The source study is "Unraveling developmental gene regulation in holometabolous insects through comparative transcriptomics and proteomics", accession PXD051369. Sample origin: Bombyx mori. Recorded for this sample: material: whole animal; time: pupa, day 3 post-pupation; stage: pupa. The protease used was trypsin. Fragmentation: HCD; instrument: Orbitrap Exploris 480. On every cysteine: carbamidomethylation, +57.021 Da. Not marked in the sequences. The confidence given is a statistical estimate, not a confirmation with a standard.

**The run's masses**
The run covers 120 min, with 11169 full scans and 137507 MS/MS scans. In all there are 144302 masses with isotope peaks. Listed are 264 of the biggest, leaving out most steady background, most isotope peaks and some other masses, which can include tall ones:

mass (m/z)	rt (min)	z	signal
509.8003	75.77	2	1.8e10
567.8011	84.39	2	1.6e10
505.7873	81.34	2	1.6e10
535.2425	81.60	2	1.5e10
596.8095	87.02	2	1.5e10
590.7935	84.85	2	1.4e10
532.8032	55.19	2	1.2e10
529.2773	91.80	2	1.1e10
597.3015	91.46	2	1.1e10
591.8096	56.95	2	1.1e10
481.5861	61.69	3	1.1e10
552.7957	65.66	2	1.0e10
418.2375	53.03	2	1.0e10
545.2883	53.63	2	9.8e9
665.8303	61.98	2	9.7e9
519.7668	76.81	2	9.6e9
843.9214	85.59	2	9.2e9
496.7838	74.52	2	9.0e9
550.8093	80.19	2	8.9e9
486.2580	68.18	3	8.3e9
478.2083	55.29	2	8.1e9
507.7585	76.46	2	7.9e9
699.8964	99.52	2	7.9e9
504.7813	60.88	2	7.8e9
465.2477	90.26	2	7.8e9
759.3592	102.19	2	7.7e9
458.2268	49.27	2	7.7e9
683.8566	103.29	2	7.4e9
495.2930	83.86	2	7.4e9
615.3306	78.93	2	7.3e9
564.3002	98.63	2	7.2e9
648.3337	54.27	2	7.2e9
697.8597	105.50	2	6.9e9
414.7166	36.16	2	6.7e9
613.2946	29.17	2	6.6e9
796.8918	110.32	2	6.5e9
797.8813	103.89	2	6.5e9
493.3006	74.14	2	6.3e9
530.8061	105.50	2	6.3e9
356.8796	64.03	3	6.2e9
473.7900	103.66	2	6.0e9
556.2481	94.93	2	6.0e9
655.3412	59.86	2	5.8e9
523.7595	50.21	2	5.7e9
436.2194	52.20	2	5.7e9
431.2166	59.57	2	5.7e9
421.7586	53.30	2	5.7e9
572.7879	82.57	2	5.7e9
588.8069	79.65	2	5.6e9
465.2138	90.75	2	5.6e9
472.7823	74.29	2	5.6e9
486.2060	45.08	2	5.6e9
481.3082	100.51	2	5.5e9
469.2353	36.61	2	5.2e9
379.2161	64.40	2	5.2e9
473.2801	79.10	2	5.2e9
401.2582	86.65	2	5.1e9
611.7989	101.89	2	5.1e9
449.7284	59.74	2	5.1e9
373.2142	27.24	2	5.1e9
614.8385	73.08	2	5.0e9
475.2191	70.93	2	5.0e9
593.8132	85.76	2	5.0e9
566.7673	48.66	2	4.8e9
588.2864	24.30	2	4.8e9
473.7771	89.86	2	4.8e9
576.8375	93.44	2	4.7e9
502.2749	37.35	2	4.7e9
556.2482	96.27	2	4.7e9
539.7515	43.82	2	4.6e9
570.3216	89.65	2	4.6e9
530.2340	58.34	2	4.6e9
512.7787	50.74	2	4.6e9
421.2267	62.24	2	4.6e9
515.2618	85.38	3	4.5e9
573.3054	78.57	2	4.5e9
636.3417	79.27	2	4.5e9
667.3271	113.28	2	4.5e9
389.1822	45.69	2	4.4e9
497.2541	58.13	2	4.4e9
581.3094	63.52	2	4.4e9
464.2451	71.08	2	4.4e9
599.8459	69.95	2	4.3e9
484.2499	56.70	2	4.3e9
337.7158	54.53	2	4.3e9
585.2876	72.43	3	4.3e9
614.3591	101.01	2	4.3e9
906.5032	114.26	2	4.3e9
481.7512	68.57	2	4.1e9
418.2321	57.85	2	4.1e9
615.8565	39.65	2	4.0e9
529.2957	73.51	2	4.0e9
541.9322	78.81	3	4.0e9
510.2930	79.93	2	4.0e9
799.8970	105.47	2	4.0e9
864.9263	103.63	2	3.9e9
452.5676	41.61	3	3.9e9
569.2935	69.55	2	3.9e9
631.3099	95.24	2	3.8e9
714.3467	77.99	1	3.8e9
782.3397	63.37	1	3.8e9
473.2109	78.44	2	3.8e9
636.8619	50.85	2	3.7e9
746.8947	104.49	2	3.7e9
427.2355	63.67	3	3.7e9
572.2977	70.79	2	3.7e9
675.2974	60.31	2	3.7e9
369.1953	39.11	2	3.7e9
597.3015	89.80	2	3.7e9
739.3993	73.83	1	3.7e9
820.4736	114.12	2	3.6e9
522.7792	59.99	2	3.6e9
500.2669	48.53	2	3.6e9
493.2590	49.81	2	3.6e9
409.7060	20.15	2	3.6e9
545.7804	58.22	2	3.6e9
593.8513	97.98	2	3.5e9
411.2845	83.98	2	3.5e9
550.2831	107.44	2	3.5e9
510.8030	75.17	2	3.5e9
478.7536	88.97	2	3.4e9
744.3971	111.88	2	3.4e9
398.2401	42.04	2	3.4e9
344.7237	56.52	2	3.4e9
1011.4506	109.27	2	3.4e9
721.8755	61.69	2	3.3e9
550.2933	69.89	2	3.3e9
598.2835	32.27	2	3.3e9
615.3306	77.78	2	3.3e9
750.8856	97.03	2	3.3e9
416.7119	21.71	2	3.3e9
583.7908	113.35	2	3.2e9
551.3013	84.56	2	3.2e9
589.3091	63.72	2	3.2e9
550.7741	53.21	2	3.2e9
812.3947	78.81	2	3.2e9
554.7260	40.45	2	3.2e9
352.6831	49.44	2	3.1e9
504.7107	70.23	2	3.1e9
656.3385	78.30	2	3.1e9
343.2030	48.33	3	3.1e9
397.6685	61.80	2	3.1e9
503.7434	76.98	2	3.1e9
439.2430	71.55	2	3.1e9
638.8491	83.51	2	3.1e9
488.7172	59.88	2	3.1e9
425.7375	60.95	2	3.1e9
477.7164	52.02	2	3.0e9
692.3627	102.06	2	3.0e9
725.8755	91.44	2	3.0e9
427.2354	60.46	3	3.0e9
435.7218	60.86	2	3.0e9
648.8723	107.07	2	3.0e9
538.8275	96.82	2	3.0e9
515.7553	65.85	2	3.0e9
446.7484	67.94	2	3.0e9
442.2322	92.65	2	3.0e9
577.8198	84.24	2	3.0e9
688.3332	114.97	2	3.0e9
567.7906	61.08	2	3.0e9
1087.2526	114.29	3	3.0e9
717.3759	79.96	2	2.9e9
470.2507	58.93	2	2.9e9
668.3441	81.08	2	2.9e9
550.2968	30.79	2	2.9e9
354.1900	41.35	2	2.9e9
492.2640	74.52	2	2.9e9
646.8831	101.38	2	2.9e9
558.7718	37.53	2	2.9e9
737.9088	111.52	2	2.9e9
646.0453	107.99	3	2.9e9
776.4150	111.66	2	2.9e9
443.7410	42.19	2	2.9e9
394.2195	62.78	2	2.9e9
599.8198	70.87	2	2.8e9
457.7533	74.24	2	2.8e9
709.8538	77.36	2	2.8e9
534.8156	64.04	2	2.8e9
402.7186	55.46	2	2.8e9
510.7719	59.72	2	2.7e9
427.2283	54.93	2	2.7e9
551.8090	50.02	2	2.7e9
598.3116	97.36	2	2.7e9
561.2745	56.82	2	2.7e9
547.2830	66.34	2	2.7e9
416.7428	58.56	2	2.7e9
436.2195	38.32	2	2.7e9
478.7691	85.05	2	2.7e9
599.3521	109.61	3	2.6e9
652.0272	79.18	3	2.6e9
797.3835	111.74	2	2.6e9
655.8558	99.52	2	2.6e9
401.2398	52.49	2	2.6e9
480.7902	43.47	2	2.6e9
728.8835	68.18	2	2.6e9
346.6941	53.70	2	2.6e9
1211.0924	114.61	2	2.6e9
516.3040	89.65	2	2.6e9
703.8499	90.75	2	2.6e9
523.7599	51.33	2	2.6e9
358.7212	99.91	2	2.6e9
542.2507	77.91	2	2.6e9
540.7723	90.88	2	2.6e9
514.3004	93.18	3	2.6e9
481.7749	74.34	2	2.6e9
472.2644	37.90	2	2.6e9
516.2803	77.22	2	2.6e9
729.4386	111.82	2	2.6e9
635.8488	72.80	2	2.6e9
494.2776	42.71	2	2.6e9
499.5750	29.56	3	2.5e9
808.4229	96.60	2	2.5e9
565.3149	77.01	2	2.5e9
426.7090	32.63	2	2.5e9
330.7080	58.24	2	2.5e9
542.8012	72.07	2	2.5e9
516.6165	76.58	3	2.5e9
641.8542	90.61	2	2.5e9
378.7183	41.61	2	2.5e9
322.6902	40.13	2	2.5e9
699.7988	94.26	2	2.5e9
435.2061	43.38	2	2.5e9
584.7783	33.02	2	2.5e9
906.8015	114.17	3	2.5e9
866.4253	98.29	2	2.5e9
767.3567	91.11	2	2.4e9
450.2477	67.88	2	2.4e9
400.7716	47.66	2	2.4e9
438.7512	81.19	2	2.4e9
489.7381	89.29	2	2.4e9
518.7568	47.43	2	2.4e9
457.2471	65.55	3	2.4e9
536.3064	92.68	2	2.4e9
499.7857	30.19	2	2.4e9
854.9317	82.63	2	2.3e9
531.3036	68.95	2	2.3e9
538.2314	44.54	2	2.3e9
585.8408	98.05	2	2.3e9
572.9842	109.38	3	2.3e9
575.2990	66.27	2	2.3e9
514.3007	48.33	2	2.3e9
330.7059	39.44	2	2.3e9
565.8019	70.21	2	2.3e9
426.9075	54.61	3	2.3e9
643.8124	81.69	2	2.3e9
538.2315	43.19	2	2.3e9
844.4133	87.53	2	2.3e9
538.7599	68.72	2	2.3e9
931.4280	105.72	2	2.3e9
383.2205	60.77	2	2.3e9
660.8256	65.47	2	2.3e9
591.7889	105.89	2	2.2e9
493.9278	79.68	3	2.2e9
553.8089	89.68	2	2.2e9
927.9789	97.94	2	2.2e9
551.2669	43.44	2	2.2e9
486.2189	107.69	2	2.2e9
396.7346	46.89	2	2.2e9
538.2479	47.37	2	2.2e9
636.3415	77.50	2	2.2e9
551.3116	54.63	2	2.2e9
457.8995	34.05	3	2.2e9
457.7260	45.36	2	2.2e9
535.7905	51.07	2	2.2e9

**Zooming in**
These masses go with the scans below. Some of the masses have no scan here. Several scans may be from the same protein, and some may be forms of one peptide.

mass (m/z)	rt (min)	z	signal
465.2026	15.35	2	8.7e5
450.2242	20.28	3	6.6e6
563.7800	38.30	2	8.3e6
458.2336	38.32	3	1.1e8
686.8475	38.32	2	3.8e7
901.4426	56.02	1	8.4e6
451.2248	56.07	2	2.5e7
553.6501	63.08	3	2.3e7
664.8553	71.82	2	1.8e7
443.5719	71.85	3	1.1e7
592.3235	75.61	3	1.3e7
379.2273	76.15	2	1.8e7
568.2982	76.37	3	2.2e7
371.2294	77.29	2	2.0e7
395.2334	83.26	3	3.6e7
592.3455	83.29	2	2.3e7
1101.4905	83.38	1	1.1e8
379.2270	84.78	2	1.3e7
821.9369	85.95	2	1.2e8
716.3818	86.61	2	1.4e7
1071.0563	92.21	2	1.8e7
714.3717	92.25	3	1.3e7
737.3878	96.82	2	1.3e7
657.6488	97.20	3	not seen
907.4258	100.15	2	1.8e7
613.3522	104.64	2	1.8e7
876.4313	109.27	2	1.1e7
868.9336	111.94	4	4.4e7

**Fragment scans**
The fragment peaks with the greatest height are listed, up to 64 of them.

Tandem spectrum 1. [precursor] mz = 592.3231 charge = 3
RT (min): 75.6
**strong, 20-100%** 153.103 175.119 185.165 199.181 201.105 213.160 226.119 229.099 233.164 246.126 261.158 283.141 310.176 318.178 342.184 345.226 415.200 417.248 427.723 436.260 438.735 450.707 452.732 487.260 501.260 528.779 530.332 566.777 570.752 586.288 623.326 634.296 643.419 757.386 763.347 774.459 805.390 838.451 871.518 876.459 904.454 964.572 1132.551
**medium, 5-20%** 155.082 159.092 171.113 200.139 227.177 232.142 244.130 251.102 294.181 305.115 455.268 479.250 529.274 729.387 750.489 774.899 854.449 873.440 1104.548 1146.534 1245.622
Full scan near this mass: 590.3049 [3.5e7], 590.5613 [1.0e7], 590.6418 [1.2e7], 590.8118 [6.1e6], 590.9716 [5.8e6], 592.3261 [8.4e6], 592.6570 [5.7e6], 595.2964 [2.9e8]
Matches:
#1 VKDREEFPMLIVGNK | 99%
From: Ras oncogene (Bras2, Q5CCJ5)
Identified fragments: 261.158 is y2 | 318.178 is y3 | 417.248 is y4 | 530.332 is y5 | 643.419 is y6 | 774.459 is y7 | 871.518 is y8 | 436.260 is y8^2 | 838.451 is y14^2 | 757.386 is b6 | 904.454 is b7 | 452.732 is b7^2 | 501.260 is b8^2 | 1132.551 is b9 | 566.777 is b9^2 | 1245.622 is b10 | 623.326 is b10^2 | 244.130 is y2-17 | 876.459 is a7 | 185.165 is internal IV-28 | 199.181 is internal LI-28 | 201.105 is internal PM-28 | 213.160 is internal IV | 227.177 is internal LI | 229.099 is internal PM | 342.184 is internal PML | 455.268 is internal PMLI | 529.274 is internal KDRE

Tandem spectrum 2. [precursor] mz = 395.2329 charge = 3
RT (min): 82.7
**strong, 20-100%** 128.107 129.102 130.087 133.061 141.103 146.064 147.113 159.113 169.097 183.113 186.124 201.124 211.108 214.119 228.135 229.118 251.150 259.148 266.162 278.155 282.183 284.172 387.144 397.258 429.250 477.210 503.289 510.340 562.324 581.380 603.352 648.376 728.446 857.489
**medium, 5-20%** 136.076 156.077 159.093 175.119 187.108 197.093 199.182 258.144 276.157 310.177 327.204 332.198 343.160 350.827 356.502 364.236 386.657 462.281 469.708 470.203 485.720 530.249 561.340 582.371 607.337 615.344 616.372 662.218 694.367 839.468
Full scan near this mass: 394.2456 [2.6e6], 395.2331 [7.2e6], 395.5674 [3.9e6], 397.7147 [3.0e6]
Matches:
#1 LNVEFALIHK | 99%
From: Ribose-phosphate pyrophosphokinase 2 (692963, Q2F5M9)
Identified fragments: 147.113 is y1 | 284.172 is y2 | 397.258 is y3 | 510.340 is y4 | 581.380 is y5 | 728.446 is y6 | 857.489 is y7 | 429.250 is y7^2 | 228.135 is b2 | 327.204 is b3 | 129.102 is y1-18 | 130.087 is y1-17 | 266.162 is y2-18 | 211.108 is b2-17 | 310.177 is b3-17 | 332.198 is internal FAL | 343.160 is internal NVE | 364.236 is internal LIH

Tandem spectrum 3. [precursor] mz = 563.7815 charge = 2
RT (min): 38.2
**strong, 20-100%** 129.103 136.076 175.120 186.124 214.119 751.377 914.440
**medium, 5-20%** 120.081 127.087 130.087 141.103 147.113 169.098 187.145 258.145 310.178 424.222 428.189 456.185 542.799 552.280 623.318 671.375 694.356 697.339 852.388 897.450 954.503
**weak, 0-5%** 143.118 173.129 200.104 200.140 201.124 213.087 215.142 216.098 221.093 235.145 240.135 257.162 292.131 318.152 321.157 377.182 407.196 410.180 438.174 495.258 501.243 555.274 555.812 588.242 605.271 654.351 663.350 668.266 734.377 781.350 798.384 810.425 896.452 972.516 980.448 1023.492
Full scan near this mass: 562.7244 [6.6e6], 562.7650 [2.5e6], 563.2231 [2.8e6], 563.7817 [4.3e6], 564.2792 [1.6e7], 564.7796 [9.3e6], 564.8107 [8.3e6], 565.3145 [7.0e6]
Matches:
#1 SGSSHPDLAQK | 80%
#2 something else | 20%
From: Ribose-phosphate pyrophosphokinase 2 (692963, Q2F5M9), if the peptide is right
Identified fragments: 147.113 is y1 | 671.375 is y6 | 456.185 is b5 | 668.266 is b7 | 781.350 is b8 | 852.388 is b9 | 980.448 is b10 | 129.103 is y1-18 | 130.087 is y1-17 | 257.162 is y2-18 | 258.145 is y2-17 | 654.351 is y6-17 | 438.174 is b5-18 | 428.189 is a5

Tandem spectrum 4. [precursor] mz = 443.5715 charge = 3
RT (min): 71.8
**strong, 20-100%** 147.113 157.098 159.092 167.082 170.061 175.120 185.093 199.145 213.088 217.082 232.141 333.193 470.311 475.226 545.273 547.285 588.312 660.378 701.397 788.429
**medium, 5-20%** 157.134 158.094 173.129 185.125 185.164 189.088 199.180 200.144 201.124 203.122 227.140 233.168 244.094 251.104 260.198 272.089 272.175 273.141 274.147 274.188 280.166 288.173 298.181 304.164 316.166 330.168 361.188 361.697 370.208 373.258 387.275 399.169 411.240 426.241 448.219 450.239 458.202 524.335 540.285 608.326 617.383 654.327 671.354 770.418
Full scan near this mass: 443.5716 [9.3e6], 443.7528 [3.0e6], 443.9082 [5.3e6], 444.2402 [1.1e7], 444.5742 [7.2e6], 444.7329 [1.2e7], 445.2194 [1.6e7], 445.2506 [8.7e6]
Matches:
#1 WIKENIPDWK | 99%
From: Ribose-phosphate pyrophosphokinase 2 (692963, Q2F5M9)
Identified fragments: 147.113 is y1 | 333.193 is y2 | 448.219 is y3 | 545.273 is y4 | 273.141 is y4^2 | 671.354 is b5 | 316.166 is y2-17 | 411.240 is b3-17 | 540.285 is b4-17 | 654.327 is b5-17 | 272.175 is a2 | 159.092 is imm W

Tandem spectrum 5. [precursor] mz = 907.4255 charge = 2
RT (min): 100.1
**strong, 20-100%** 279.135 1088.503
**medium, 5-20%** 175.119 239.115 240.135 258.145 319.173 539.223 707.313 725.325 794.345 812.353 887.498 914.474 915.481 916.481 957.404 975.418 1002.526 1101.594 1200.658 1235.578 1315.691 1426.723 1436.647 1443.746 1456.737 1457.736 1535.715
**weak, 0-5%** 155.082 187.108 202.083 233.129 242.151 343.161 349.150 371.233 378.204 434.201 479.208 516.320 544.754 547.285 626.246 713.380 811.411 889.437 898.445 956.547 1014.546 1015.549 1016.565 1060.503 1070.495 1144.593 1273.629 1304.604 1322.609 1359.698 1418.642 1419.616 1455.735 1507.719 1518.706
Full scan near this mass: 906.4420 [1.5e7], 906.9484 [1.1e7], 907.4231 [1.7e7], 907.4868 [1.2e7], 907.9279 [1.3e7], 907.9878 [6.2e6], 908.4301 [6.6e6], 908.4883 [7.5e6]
Matches:
#1 THNGESVSYLFSNVPY | 99%
From: Ribose-phosphate pyrophosphokinase 2 (692963, Q2F5M9)
Identified fragments: 279.135 is y2 | 378.204 is y3 | 239.115 is b2 | 539.223 is b5 | 725.325 is b7 | 812.353 is b8 | 975.418 is b9 | 1088.503 is b10 | 544.754 is b10^2 | 1235.578 is b11 | 1322.609 is b12 | 1436.647 is b13 | 1535.715 is b14 | 707.313 is b7-18 | 794.345 is b8-18 | 957.404 is b9-18 | 479.208 is b9-18^2 | 1070.495 is b10-18 | 1304.604 is b12-18 | 1418.642 is b13-18 | 1419.616 is b13-17 | 1060.503 is a10 | 1507.719 is a14 | 187.108 is internal SV | 202.083 is internal SN | 349.150 is internal FSN

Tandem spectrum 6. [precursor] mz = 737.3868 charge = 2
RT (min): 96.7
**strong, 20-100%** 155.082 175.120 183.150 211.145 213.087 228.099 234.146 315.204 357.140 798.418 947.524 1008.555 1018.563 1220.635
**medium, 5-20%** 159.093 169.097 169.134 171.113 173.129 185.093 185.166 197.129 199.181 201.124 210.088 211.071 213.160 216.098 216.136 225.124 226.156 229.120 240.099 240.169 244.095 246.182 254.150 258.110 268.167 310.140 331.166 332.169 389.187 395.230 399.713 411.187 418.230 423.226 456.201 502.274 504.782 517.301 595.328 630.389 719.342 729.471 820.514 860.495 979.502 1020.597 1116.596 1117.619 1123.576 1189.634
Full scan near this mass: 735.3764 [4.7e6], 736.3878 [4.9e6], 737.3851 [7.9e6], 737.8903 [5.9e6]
Matches:
#1 [Acetyl]-ANEVASMVLVGDVK | 80%
#2 something else | 20%
From: Ribose-phosphate pyrophosphokinase 2 (692963, Q2F5M9), if the peptide is right
Identified fragments: 246.182 is y2 | 418.230 is y4 | 517.301 is y5 | 630.389 is y6 | 860.495 is y8 | 947.524 is y9 | 1018.563 is y10 | 1117.619 is y11 | 228.099 is b2 | 357.140 is b3 | 210.088 is b2-18 | 211.071 is b2-17 | 389.187 is internal VASM

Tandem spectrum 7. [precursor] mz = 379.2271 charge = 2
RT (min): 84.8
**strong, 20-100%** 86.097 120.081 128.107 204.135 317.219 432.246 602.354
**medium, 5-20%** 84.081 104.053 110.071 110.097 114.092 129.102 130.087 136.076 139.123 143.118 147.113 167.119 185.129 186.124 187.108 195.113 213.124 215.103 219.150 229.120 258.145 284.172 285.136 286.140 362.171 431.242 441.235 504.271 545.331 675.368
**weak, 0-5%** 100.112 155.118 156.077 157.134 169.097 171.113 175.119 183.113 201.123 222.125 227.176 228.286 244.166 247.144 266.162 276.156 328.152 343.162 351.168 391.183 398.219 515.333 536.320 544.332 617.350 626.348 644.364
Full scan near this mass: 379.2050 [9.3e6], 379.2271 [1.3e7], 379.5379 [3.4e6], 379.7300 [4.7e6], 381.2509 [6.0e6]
Matches:
#1 [Acetyl]-LGIDLGK | 85%
#2 something else | 15%
From: Ribose-phosphate pyrophosphokinase 2 (692963, Q2F5M9)
Identified fragments: 147.113 is y1 | 204.135 is y2 | 317.219 is y3 | 432.246 is y4 | 545.331 is y5 | 602.354 is y6 | 213.124 is b2 | 441.235 is b4 | 129.102 is y1-18 | 130.087 is y1-17 | 186.124 is y2-18 | 187.108 is y2-17 | 195.113 is b2-18 | 128.107 is a1 | 185.129 is a2 | 143.118 is internal GI-28 | 171.113 is internal GI | 201.123 is internal ID-28 | 229.120 is internal ID | 286.140 is internal GID | 84.081 is imm K-17 | 86.097 is imm L/I

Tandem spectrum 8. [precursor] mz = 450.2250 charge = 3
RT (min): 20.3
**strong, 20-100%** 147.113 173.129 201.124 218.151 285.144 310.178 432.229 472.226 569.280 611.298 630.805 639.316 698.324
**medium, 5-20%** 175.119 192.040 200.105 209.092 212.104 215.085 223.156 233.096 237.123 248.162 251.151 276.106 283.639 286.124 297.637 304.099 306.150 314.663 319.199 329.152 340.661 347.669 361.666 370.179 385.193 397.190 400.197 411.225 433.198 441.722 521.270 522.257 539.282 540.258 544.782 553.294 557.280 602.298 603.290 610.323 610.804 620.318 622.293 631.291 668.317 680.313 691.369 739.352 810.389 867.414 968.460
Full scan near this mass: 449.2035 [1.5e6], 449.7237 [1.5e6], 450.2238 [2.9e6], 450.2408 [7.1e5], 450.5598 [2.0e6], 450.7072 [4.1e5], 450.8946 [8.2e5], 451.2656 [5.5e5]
Matches:
#1 AGDRPNQAQTYK | 99%
From: Ras oncogene (Bras2, Q5CCJ5)
Identified fragments: 147.113 is y1 | 310.178 is y2 | 411.225 is y3 | 539.282 is y4 | 610.323 is y5 | 553.294 is y9^2 | 610.804 is y10^2 | 639.316 is y11^2 | 400.197 is b4 | 611.298 is b6 | 306.150 is b6^2 | 739.352 is b7 | 370.179 is b7^2 | 810.389 is b8 | 521.270 is y4-18 | 522.257 is y4-17 | 544.782 is y9-17^2 | 602.298 is y10-17^2 | 630.805 is y11-17^2 | 297.637 is b6-17^2 | 361.666 is b7-17^2

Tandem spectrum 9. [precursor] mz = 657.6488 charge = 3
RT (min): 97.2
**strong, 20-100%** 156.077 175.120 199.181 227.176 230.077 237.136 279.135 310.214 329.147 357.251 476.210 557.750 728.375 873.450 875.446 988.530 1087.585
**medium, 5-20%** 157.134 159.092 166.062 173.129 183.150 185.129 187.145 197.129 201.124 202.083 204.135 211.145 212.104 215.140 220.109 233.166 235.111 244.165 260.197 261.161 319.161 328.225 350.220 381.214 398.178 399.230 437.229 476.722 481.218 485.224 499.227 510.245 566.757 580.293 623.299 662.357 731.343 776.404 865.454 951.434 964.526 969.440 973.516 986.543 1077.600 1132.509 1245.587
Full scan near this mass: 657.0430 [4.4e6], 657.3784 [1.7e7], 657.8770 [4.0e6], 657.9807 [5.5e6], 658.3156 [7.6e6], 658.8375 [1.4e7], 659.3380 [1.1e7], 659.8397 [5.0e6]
Relative to scan 5, the neutral mass is about 157.09 Da heavier. Shared peaks include that scan's y2. Moved by the same mass, divided by the ion's charge: that scan's b8 to 969.440 (b9 here), b9 to 1132.509 (b10 here), b10 to 1245.587 (b11 here), b10^2 to 623.299 (b11^2 here).
Matches:
#1 RTHN[Deamidated]GESVSYLFSNVPY | 65%
#2 something else | 35%
From: Ribose-phosphate pyrophosphokinase 2 (692963, Q2F5M9), if the peptide is right
Identified fragments: 279.135 is y2 | 510.245 is b4 | 969.440 is b9 | 485.224 is b9^2 | 1132.509 is b10 | 566.757 is b10^2 | 1245.587 is b11 | 623.299 is b11^2 | 951.434 is b9-18 | 557.750 is b10-18^2 | 731.343 is b13-18^2

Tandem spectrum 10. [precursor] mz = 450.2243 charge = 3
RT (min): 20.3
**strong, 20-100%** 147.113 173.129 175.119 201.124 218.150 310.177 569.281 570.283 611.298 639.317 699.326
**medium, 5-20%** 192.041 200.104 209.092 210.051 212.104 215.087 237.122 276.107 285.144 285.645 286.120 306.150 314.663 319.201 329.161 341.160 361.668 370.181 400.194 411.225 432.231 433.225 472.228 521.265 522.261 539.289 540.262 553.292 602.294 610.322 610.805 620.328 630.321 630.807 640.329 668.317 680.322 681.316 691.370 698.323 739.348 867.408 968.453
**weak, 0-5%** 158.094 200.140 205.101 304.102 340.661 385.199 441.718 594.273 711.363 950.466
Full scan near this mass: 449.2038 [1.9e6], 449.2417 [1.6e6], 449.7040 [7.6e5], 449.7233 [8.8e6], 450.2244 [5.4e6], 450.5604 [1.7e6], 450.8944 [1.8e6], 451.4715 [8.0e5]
The same precursor as scan 8 and at about the same time. Shared peaks include that scan's y1, y2, y3, y4, y5, y9^2, y10^2 and y11^2.
Matches:
#1 AGDRPNQAQTYK | 99%
From: Ras oncogene (Bras2, Q5CCJ5)
Identified fragments: 147.113 is y1 | 310.177 is y2 | 411.225 is y3 | 539.289 is y4 | 610.322 is y5 | 553.292 is y9^2 | 610.805 is y10^2 | 639.317 is y11^2 | 400.194 is b4 | 306.150 is b6^2 | 739.348 is b7 | 370.181 is b7^2 | 522.261 is y4-17 | 602.294 is y10-17^2 | 630.807 is y11-17^2 | 361.668 is b7-17^2

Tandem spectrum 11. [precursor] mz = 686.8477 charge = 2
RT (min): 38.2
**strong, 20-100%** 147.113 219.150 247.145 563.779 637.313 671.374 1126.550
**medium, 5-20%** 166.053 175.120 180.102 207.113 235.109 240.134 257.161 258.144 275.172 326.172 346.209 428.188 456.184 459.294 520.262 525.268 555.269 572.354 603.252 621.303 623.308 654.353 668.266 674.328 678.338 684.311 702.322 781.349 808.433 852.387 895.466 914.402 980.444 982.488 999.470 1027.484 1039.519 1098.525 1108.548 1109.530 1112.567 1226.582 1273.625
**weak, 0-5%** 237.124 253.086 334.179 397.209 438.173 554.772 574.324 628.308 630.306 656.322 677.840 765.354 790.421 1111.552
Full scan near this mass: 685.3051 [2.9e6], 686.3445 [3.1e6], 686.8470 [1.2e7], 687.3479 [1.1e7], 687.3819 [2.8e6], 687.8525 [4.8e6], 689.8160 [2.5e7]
Matches:
#1 VFSGSSHPDLAQK | 99%
From: Ribose-phosphate pyrophosphokinase 2 (692963, Q2F5M9)
Identified fragments: 147.113 is y1 | 275.172 is y2 | 346.209 is y3 | 459.294 is y4 | 574.324 is y5 | 671.374 is y6 | 808.433 is y7 | 895.466 is y8 | 982.488 is y9 | 1039.519 is y10 | 520.262 is y10^2 | 1126.550 is y11 | 563.779 is y11^2 | 1273.625 is y12 | 637.313 is y12^2 | 247.145 is b2 | 334.179 is b3 | 702.322 is b7 | 914.402 is b9 | 1027.484 is b10 | 1098.525 is b11 | 1226.582 is b12 | 257.161 is y2-18 | 258.144 is y2-17 | 654.353 is y6-17 | 790.421 is y7-18 | 1108.548 is y11-18 | 1109.530 is y11-17 | 554.772 is y11-18^2 | 555.269 is y11-17^2 | 628.308 is y12-18^2 | 684.311 is b7-18 | 219.150 is a2 | 674.328 is a7 | 677.840 is parent-18^2 | 678.338 is parent-17^2 | 207.113 is internal FS-28 | 235.109 is internal FS | 326.172 is internal PDL | 397.209 is internal PDLA | 525.268 is internal PDLAQ

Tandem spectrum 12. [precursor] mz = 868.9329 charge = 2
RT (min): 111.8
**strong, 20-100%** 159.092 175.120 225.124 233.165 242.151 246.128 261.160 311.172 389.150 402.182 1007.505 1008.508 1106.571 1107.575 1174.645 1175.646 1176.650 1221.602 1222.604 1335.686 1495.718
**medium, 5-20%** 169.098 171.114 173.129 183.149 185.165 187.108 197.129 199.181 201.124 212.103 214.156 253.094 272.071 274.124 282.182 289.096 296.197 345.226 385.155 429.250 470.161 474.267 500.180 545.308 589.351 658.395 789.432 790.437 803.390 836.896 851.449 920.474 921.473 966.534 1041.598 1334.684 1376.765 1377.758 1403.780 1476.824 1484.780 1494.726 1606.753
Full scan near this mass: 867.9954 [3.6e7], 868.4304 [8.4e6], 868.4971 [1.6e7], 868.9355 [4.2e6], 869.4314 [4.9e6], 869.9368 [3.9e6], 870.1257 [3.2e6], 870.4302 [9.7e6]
Matches:
#1 IQCIDVSMMLAEAVR picked at isotope +1 | 99%
From: Ribose-phosphate pyrophosphokinase 2 (692963, Q2F5M9)
Identified fragments: 175.120 is y1 | 345.226 is y3 | 474.267 is y4 | 545.308 is y5 | 658.395 is y6 | 789.432 is y7 | 920.474 is y8 | 1007.505 is y9 | 1106.571 is y10 | 1221.602 is y11 | 1334.684 is y12 | 1494.726 is y13 | 242.151 is b2 | 402.182 is b3 | 225.124 is b2-17 | 385.155 is b3-17 | 214.156 is a2 | 389.150 is internal CID | 790.437 is y7 M+1 | 921.473 is y8 M+1 | 1008.508 is y9 M+1 | 1107.575 is y10 M+1 | 1222.604 is y11 M+1 | 1335.686 is y12 M+1 | 1495.718 is y13 M+1

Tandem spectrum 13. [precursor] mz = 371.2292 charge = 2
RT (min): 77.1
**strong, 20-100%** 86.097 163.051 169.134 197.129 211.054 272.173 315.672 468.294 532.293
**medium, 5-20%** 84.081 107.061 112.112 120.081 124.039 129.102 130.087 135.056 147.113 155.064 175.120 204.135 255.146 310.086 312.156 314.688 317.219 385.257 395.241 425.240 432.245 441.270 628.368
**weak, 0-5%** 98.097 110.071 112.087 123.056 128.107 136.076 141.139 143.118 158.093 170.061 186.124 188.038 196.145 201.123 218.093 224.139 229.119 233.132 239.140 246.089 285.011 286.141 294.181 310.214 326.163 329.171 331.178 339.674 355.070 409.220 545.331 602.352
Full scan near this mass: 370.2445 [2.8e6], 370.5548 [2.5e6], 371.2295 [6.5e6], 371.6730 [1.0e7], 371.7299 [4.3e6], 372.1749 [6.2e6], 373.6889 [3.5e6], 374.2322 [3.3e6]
Compared with scan 7, the neutral mass is about 16.00 Da lighter. The peaks in common include that scan's y1, y2, y3, y4, y5 and y6. Moved by the same mass: scan 7's b2 to 197.129, b4 to 425.240.
Matches:
#1 [Delta:H(2)C(2)]-LGIDLGK | 75%
#2 something else | 25%
From: Ribose-phosphate pyrophosphokinase 2 (692963, Q2F5M9), if the peptide is right
Identified fragments: 147.113 is y1 | 204.135 is y2 | 317.219 is y3 | 432.245 is y4 | 545.331 is y5 | 602.352 is y6 | 197.129 is b2 | 310.214 is b3 | 425.240 is b4 | 129.102 is y1-18 | 130.087 is y1-17 | 186.124 is y2-18 | 112.112 is a1 | 169.134 is a2 | 286.141 is internal GID | 84.081 is imm K-17 | 86.097 is imm L/I

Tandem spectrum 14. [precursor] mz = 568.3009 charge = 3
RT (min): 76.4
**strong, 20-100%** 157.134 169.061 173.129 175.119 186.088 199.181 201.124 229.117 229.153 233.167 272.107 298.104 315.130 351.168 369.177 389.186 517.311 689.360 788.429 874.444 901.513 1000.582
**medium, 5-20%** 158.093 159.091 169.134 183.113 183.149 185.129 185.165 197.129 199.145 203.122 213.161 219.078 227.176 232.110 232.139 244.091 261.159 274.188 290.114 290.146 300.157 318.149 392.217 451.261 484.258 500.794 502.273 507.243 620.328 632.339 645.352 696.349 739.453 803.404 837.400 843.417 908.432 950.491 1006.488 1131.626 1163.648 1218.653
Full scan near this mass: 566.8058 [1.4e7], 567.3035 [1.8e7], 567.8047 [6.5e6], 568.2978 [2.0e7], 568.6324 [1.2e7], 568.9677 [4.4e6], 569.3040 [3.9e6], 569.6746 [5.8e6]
Matches:
#1 ANEVASMVLVGDVKDR | 99%
From: Ribose-phosphate pyrophosphokinase 2 (692963, Q2F5M9)
Identified fragments: 175.119 is y1 | 290.146 is y2 | 517.311 is y4 | 632.339 is y5 | 689.360 is y6 | 788.429 is y7 | 901.513 is y8 | 451.261 is y8^2 | 1000.582 is y9 | 500.794 is y9^2 | 1131.626 is y10 | 1218.653 is y11 | 645.352 is y12^2 | 186.088 is b2 | 315.130 is b3 | 169.061 is b2-17 | 298.104 is b3-17 | 158.093 is a2 | 185.165 is internal VL-28 | 201.124 is internal EV-28 | 213.161 is internal VL | 229.117 is internal EV | 300.157 is internal EVA | 318.149 is internal SMV | 389.186 is internal VASM

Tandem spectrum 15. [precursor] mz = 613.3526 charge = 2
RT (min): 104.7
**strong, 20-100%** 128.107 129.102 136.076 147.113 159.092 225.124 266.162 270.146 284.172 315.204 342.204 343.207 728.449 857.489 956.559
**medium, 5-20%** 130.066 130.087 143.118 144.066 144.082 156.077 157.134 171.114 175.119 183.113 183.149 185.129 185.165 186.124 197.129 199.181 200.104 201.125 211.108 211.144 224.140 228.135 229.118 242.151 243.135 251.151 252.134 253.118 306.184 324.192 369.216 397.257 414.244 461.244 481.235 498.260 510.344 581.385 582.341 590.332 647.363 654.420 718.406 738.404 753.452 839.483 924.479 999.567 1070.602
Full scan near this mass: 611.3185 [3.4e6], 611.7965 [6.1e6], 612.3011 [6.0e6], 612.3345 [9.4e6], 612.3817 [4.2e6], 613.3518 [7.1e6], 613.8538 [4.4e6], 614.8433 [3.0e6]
Compared with scan 2, this peptide measures about 42.01 Da heavier. The peaks in common include that scan's y1, y2, y3, y4, y5, y6 and y7. Shifted by that mass: that scan's b2 to 270.146, b3 to 369.216.
Matches:
#1 [Acetyl]-LNVEFALIHK | 80%
#2 something else | 20%
From: Ribose-phosphate pyrophosphokinase 2 (692963, Q2F5M9), if the peptide is right
Identified fragments: 147.113 is y1 | 284.172 is y2 | 397.257 is y3 | 510.344 is y4 | 581.385 is y5 | 728.449 is y6 | 857.489 is y7 | 956.559 is y8 | 1070.602 is y9 | 270.146 is b2 | 369.216 is b3 | 498.260 is b4 | 129.102 is y1-18 | 130.087 is y1-17 | 266.162 is y2-18 | 839.483 is y7-18 | 252.134 is b2-18 | 253.118 is b2-17 | 481.235 is b4-17 | 128.107 is a1 | 242.151 is a2 | 157.134 is internal AL-28 | 185.129 is internal AL | 201.125 is internal VE-28 | 211.108 is internal VE-18 | 229.118 is internal VE | 251.151 is internal IH | 461.244 is internal EFAL

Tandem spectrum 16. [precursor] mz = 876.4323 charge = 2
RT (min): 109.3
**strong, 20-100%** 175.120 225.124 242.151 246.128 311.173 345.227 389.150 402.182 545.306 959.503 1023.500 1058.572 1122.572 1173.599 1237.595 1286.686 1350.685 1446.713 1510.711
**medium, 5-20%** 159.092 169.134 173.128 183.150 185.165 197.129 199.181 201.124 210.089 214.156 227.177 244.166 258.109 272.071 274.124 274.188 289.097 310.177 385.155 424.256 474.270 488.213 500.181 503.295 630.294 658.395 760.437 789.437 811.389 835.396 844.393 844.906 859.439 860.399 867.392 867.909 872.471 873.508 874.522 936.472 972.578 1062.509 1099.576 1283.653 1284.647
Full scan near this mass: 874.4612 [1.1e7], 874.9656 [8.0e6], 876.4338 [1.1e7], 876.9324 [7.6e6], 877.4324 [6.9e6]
Matches:
#1 IQCIDVSM[Oxidation]MLAEAVR | 95%
#2 IQCIDVSMM[Oxidation]LAEAVR | 5%
These differ only in where the modification sits.
From: Ribose-phosphate pyrophosphokinase 2 (692963, Q2F5M9)
Identified fragments, taking the likeliest candidate: 175.120 is y1 | 274.188 is y2 | 345.227 is y3 | 474.270 is y4 | 545.306 is y5 | 658.395 is y6 | 789.437 is y7 | 936.472 is y8 | 1023.500 is y9 | 1122.572 is y10 | 1237.595 is y11 | 1350.685 is y12 | 1510.711 is y13 | 242.151 is b2 | 402.182 is b3 | 630.294 is b5 | 872.471 is y8-64 | 959.503 is y9-64 | 1058.572 is y10-64 | 1173.599 is y11-64 | 1286.686 is y12-64 | 1446.713 is y13-64 | 225.124 is b2-17 | 385.155 is b3-17 | 214.156 is a2 | 246.128 is internal CI-28 | 274.124 is internal CI | 289.097 is internal QC | 389.150 is internal CID

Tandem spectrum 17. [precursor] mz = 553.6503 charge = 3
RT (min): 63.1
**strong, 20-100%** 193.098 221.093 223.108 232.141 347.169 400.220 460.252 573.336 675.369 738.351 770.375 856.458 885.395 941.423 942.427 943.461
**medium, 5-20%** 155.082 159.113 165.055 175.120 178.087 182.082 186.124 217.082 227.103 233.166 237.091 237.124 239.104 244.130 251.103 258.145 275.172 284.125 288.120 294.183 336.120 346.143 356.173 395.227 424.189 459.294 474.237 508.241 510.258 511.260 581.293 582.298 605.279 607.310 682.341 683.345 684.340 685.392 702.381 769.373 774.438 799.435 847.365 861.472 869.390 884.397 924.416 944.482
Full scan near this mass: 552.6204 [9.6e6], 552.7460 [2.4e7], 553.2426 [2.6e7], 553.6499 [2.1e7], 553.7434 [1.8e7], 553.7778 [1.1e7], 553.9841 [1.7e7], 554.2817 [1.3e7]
Matches: no reliable match

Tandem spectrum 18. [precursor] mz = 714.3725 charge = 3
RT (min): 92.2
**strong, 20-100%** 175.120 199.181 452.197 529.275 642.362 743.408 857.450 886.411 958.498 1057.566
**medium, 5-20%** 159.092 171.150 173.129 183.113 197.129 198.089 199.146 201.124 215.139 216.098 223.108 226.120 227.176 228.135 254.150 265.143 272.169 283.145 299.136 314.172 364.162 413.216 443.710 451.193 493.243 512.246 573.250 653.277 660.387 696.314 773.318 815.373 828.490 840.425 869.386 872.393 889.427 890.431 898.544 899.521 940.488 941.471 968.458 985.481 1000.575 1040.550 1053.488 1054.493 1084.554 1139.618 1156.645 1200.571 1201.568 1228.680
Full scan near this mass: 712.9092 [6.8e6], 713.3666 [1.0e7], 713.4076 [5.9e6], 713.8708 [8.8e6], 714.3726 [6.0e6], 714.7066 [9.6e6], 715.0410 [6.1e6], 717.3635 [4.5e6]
Matches:
#1 INNACLEAVVVTNTIPQER | 99%
From: Ribose-phosphate pyrophosphokinase 2 (692963, Q2F5M9)
Identified fragments: 175.120 is y1 | 529.275 is y4 | 265.143 is y4^2 | 642.362 is y5 | 743.408 is y6 | 857.450 is y7 | 958.498 is y8 | 1057.566 is y9 | 1156.645 is y10 | 228.135 is b2 | 413.216 is b4 | 573.250 is b5 | 815.373 is b7 | 886.411 is b8 | 985.481 is b9 | 1084.554 is b10 | 512.246 is y4-17 | 840.425 is y7-17 | 940.488 is y8-18 | 941.471 is y8-17 | 1040.550 is y9-17 | 1139.618 is y10-17 | 869.386 is b8-17 | 968.458 is b9-17 | 171.150 is internal VV-28 | 173.129 is internal VT-28 | 183.113 is internal VT-18 | 197.129 is internal TI-18 | 198.089 is internal TN-18 | 199.146 is internal VV | 201.124 is internal VT | 215.139 is internal TI | 216.098 is internal TN | 226.120 is internal PQ | 314.172 is internal LEA

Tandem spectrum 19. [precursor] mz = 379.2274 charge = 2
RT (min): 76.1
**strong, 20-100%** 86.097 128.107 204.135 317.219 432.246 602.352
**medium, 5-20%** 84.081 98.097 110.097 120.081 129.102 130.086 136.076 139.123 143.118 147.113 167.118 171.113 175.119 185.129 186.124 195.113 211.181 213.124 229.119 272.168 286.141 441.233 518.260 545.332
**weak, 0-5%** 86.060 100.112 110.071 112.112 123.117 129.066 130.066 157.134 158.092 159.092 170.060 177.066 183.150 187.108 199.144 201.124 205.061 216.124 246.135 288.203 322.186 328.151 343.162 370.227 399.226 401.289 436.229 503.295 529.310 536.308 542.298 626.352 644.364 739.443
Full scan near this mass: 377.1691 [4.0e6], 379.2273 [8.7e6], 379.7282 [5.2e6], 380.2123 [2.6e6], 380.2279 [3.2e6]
The same precursor as scan 7, but 9 min earlier. Shared peaks include scan 7's b2, b4, y1, y2, y3, y4, y5 and y6.
Matches:
#1 [Acetyl]-LGIDLGK | 80%
#2 something else | 20%
From: Ribose-phosphate pyrophosphokinase 2 (692963, Q2F5M9), if the peptide is right
Identified fragments: 147.113 is y1 | 204.135 is y2 | 317.219 is y3 | 432.246 is y4 | 545.332 is y5 | 602.352 is y6 | 213.124 is b2 | 441.233 is b4 | 129.102 is y1-18 | 130.086 is y1-17 | 186.124 is y2-18 | 187.108 is y2-17 | 195.113 is b2-18 | 536.308 is b5-18 | 128.107 is a1 | 185.129 is a2 | 143.118 is internal GI-28 | 171.113 is internal GI | 201.124 is internal ID-28 | 229.119 is internal ID | 286.141 is internal GID | 399.226 is internal GIDL | 84.081 is imm K-17 | 86.097 is imm L/I

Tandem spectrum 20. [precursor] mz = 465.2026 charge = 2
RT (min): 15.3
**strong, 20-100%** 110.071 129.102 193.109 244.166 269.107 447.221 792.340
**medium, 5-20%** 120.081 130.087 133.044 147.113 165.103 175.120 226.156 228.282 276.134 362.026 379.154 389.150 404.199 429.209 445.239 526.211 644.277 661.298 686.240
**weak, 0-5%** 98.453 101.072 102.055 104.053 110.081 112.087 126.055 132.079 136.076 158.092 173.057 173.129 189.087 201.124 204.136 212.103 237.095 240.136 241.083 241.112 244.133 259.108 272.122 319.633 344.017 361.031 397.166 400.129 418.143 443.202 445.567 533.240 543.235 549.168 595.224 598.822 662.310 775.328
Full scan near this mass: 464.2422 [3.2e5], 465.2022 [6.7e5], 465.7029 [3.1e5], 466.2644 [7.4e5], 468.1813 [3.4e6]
Matches:
#1 HMQECPK | 99%
From: Ribose-phosphate pyrophosphokinase 2 (692963, Q2F5M9)
Identified fragments: 147.113 is y1 | 244.166 is y2 | 404.199 is y3 | 533.240 is y4 | 661.298 is y5 | 792.340 is y6 | 269.107 is b2 | 397.166 is b3 | 526.211 is b4 | 686.240 is b5 | 129.102 is y1-18 | 130.087 is y1-17 | 226.156 is y2-18 | 644.277 is y5-17 | 379.154 is b3-18 | 241.112 is a2 | 389.150 is internal MQE | 400.129 is internal QEC-18 | 418.143 is internal QEC | 101.072 is imm Q | 102.055 is imm E | 104.053 is imm M | 110.071 is imm H | 133.044 is imm C(cam)

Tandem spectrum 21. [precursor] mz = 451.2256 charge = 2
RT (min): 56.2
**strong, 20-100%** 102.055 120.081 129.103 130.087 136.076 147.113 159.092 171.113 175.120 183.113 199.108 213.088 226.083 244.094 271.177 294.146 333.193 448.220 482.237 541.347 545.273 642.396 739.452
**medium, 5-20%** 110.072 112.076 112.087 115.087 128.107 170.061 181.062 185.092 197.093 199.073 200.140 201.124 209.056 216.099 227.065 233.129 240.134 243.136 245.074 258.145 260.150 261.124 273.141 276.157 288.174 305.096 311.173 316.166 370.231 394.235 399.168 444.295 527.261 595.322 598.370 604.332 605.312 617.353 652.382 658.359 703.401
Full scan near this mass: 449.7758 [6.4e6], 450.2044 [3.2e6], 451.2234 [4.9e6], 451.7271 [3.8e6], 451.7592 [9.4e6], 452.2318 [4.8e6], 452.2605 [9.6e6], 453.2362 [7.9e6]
Against scan 4, the neutral mass is about 427.26 Da lighter. Shared peaks include scan 4's y1, y2, y3, y4 and y4^2. Shifted by that mass: that scan's b5 to 244.094 (b2 here).
Matches:
#1 ENIPDWK | 99%
From: Ribose-phosphate pyrophosphokinase 2 (692963, Q2F5M9)
Identified fragments: 147.113 is y1 | 333.193 is y2 | 448.220 is y3 | 545.273 is y4 | 273.141 is y4^2 | 658.359 is y5 | 244.094 is b2 | 129.103 is y1-18 | 130.087 is y1-17 | 316.166 is y2-17 | 527.261 is y4-18 | 226.083 is b2-18 | 227.065 is b2-17 | 102.055 is a1 | 216.099 is a2 | 399.168 is internal PDW | 159.092 is imm W

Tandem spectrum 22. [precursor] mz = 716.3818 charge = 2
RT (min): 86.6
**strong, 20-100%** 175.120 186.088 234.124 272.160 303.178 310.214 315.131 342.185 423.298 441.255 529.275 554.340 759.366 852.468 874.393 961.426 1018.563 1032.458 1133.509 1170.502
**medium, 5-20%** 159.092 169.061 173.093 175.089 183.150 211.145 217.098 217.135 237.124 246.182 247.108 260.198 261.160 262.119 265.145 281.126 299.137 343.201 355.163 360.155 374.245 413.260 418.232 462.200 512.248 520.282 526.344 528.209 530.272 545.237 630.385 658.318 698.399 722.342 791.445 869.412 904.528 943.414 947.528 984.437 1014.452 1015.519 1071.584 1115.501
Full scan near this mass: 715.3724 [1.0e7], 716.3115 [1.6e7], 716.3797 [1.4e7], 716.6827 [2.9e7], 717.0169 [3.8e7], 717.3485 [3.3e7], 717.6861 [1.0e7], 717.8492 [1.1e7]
Against scan 14, the neutral mass is about 271.13 Da lighter. Shared peaks include scan 14's b2 and b3. Shifted by that mass: scan 14's y4 to 246.182 (y2 here), y6 to 418.232 (y4 here), y8 to 630.385 (y6 here), y11 to 947.528 (y9 here).
Matches:
#1 ANEVASMVLVGDVK | 90%
From: Ribose-phosphate pyrophosphokinase 2 (692963, Q2F5M9)
Identified fragments: 246.182 is y2 | 418.232 is y4 | 630.385 is y6 | 947.528 is y9 | 1018.563 is y10 | 186.088 is b2 | 315.131 is b3 | 343.201 is y3-18 | 169.061 is b2-17
Likely also present: MPIVIPSNYTASDTEPEQR/3 at m/z 716.68, with 175.120 is y1 | 303.178 is y2 | 342.185 is b3 | 441.255 is b4 | 529.275 is y4 | 554.340 is b5 | 658.318 is y5 | 759.366 is y6 | 852.468 is b8 | 874.393 is y7 | 961.426 is y8 | 1032.458 is y9 | 1133.509 is y10

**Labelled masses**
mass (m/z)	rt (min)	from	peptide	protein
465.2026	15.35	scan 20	HMQECPK	Ribose-phosphate pyrophosphokinase 2 (Q2F5M9)
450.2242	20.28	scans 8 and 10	AGDRPNQAQTYK	Bras2
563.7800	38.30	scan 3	SGSSHPDLAQK (uncertain)	Ribose-phosphate pyrophosphokinase 2 (Q2F5M9), if the peptide is right
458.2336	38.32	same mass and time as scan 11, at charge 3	VFSGSSHPDLAQK	Ribose-phosphate pyrophosphokinase 2 (Q2F5M9)
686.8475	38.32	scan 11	VFSGSSHPDLAQK	Ribose-phosphate pyrophosphokinase 2 (Q2F5M9)
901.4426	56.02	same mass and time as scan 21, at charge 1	ENIPDWK	Ribose-phosphate pyrophosphokinase 2 (Q2F5M9)
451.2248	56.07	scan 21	ENIPDWK	Ribose-phosphate pyrophosphokinase 2 (Q2F5M9)
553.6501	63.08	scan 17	unassigned	-
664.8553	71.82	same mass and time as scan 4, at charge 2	WIKENIPDWK	Ribose-phosphate pyrophosphokinase 2 (Q2F5M9)
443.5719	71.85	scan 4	WIKENIPDWK	Ribose-phosphate pyrophosphokinase 2 (Q2F5M9)
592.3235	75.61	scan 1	VKDREEFPMLIVGNK	Bras2
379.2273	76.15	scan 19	[Acetyl]-LGIDLGK (uncertain)	Ribose-phosphate pyrophosphokinase 2 (Q2F5M9), if the peptide is right
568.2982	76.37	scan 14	ANEVASMVLVGDVKDR	Ribose-phosphate pyrophosphokinase 2 (Q2F5M9)
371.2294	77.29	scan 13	[Delta:H(2)C(2)]-LGIDLGK (uncertain)	Ribose-phosphate pyrophosphokinase 2 (Q2F5M9), if the peptide is right
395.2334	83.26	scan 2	LNVEFALIHK	Ribose-phosphate pyrophosphokinase 2 (Q2F5M9)
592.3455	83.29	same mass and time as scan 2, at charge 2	LNVEFALIHK	Ribose-phosphate pyrophosphokinase 2 (Q2F5M9)
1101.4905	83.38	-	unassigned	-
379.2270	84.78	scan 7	[Acetyl]-LGIDLGK	Ribose-phosphate pyrophosphokinase 2 (Q2F5M9)
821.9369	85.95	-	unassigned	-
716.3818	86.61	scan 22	ANEVASMVLVGDVK	Ribose-phosphate pyrophosphokinase 2 (Q2F5M9)
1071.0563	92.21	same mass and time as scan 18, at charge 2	INNACLEAVVVTNTIPQER	Ribose-phosphate pyrophosphokinase 2 (Q2F5M9)
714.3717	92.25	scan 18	INNACLEAVVVTNTIPQER	Ribose-phosphate pyrophosphokinase 2 (Q2F5M9)
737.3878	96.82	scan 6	[Acetyl]-ANEVASMVLVGDVK (uncertain)	Ribose-phosphate pyrophosphokinase 2 (Q2F5M9), if the peptide is right
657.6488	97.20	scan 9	RTHN[Deamidated]GESVSYLFSNVPY (uncertain)	Ribose-phosphate pyrophosphokinase 2 (Q2F5M9), if the peptide is right
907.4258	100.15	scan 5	THNGESVSYLFSNVPY	Ribose-phosphate pyrophosphokinase 2 (Q2F5M9)
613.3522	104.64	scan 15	[Acetyl]-LNVEFALIHK (uncertain)	Ribose-phosphate pyrophosphokinase 2 (Q2F5M9), if the peptide is right
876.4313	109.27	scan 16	IQCIDVSM[Oxidation]MLAEAVR (site uncertain)	Ribose-phosphate pyrophosphokinase 2 (Q2F5M9)
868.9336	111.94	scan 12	IQCIDVSMMLAEAVR picked at isotope +1	Ribose-phosphate pyrophosphokinase 2 (Q2F5M9)

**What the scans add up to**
- Scans 1, 8 and 10: 2 peptides of Ras oncogene (Bras2, Q5CCJ5). These scans cover residues 4-15 and 113-127 of its 200 residues.
- Scans 2, 4, 5, 7, 11, 12, 14, 16, 18, 20, 21 and 22: 11 peptides of Ribose-phosphate pyrophosphokinase 2 (692963, Q2F5M9). These scans cover residues 6-18, 23-29, 154-163, 185-194, 199-214, 261-301 and 303-318 of its 318 residues. Scans 3, 6, 9, 13, 15 and 19 may belong here too.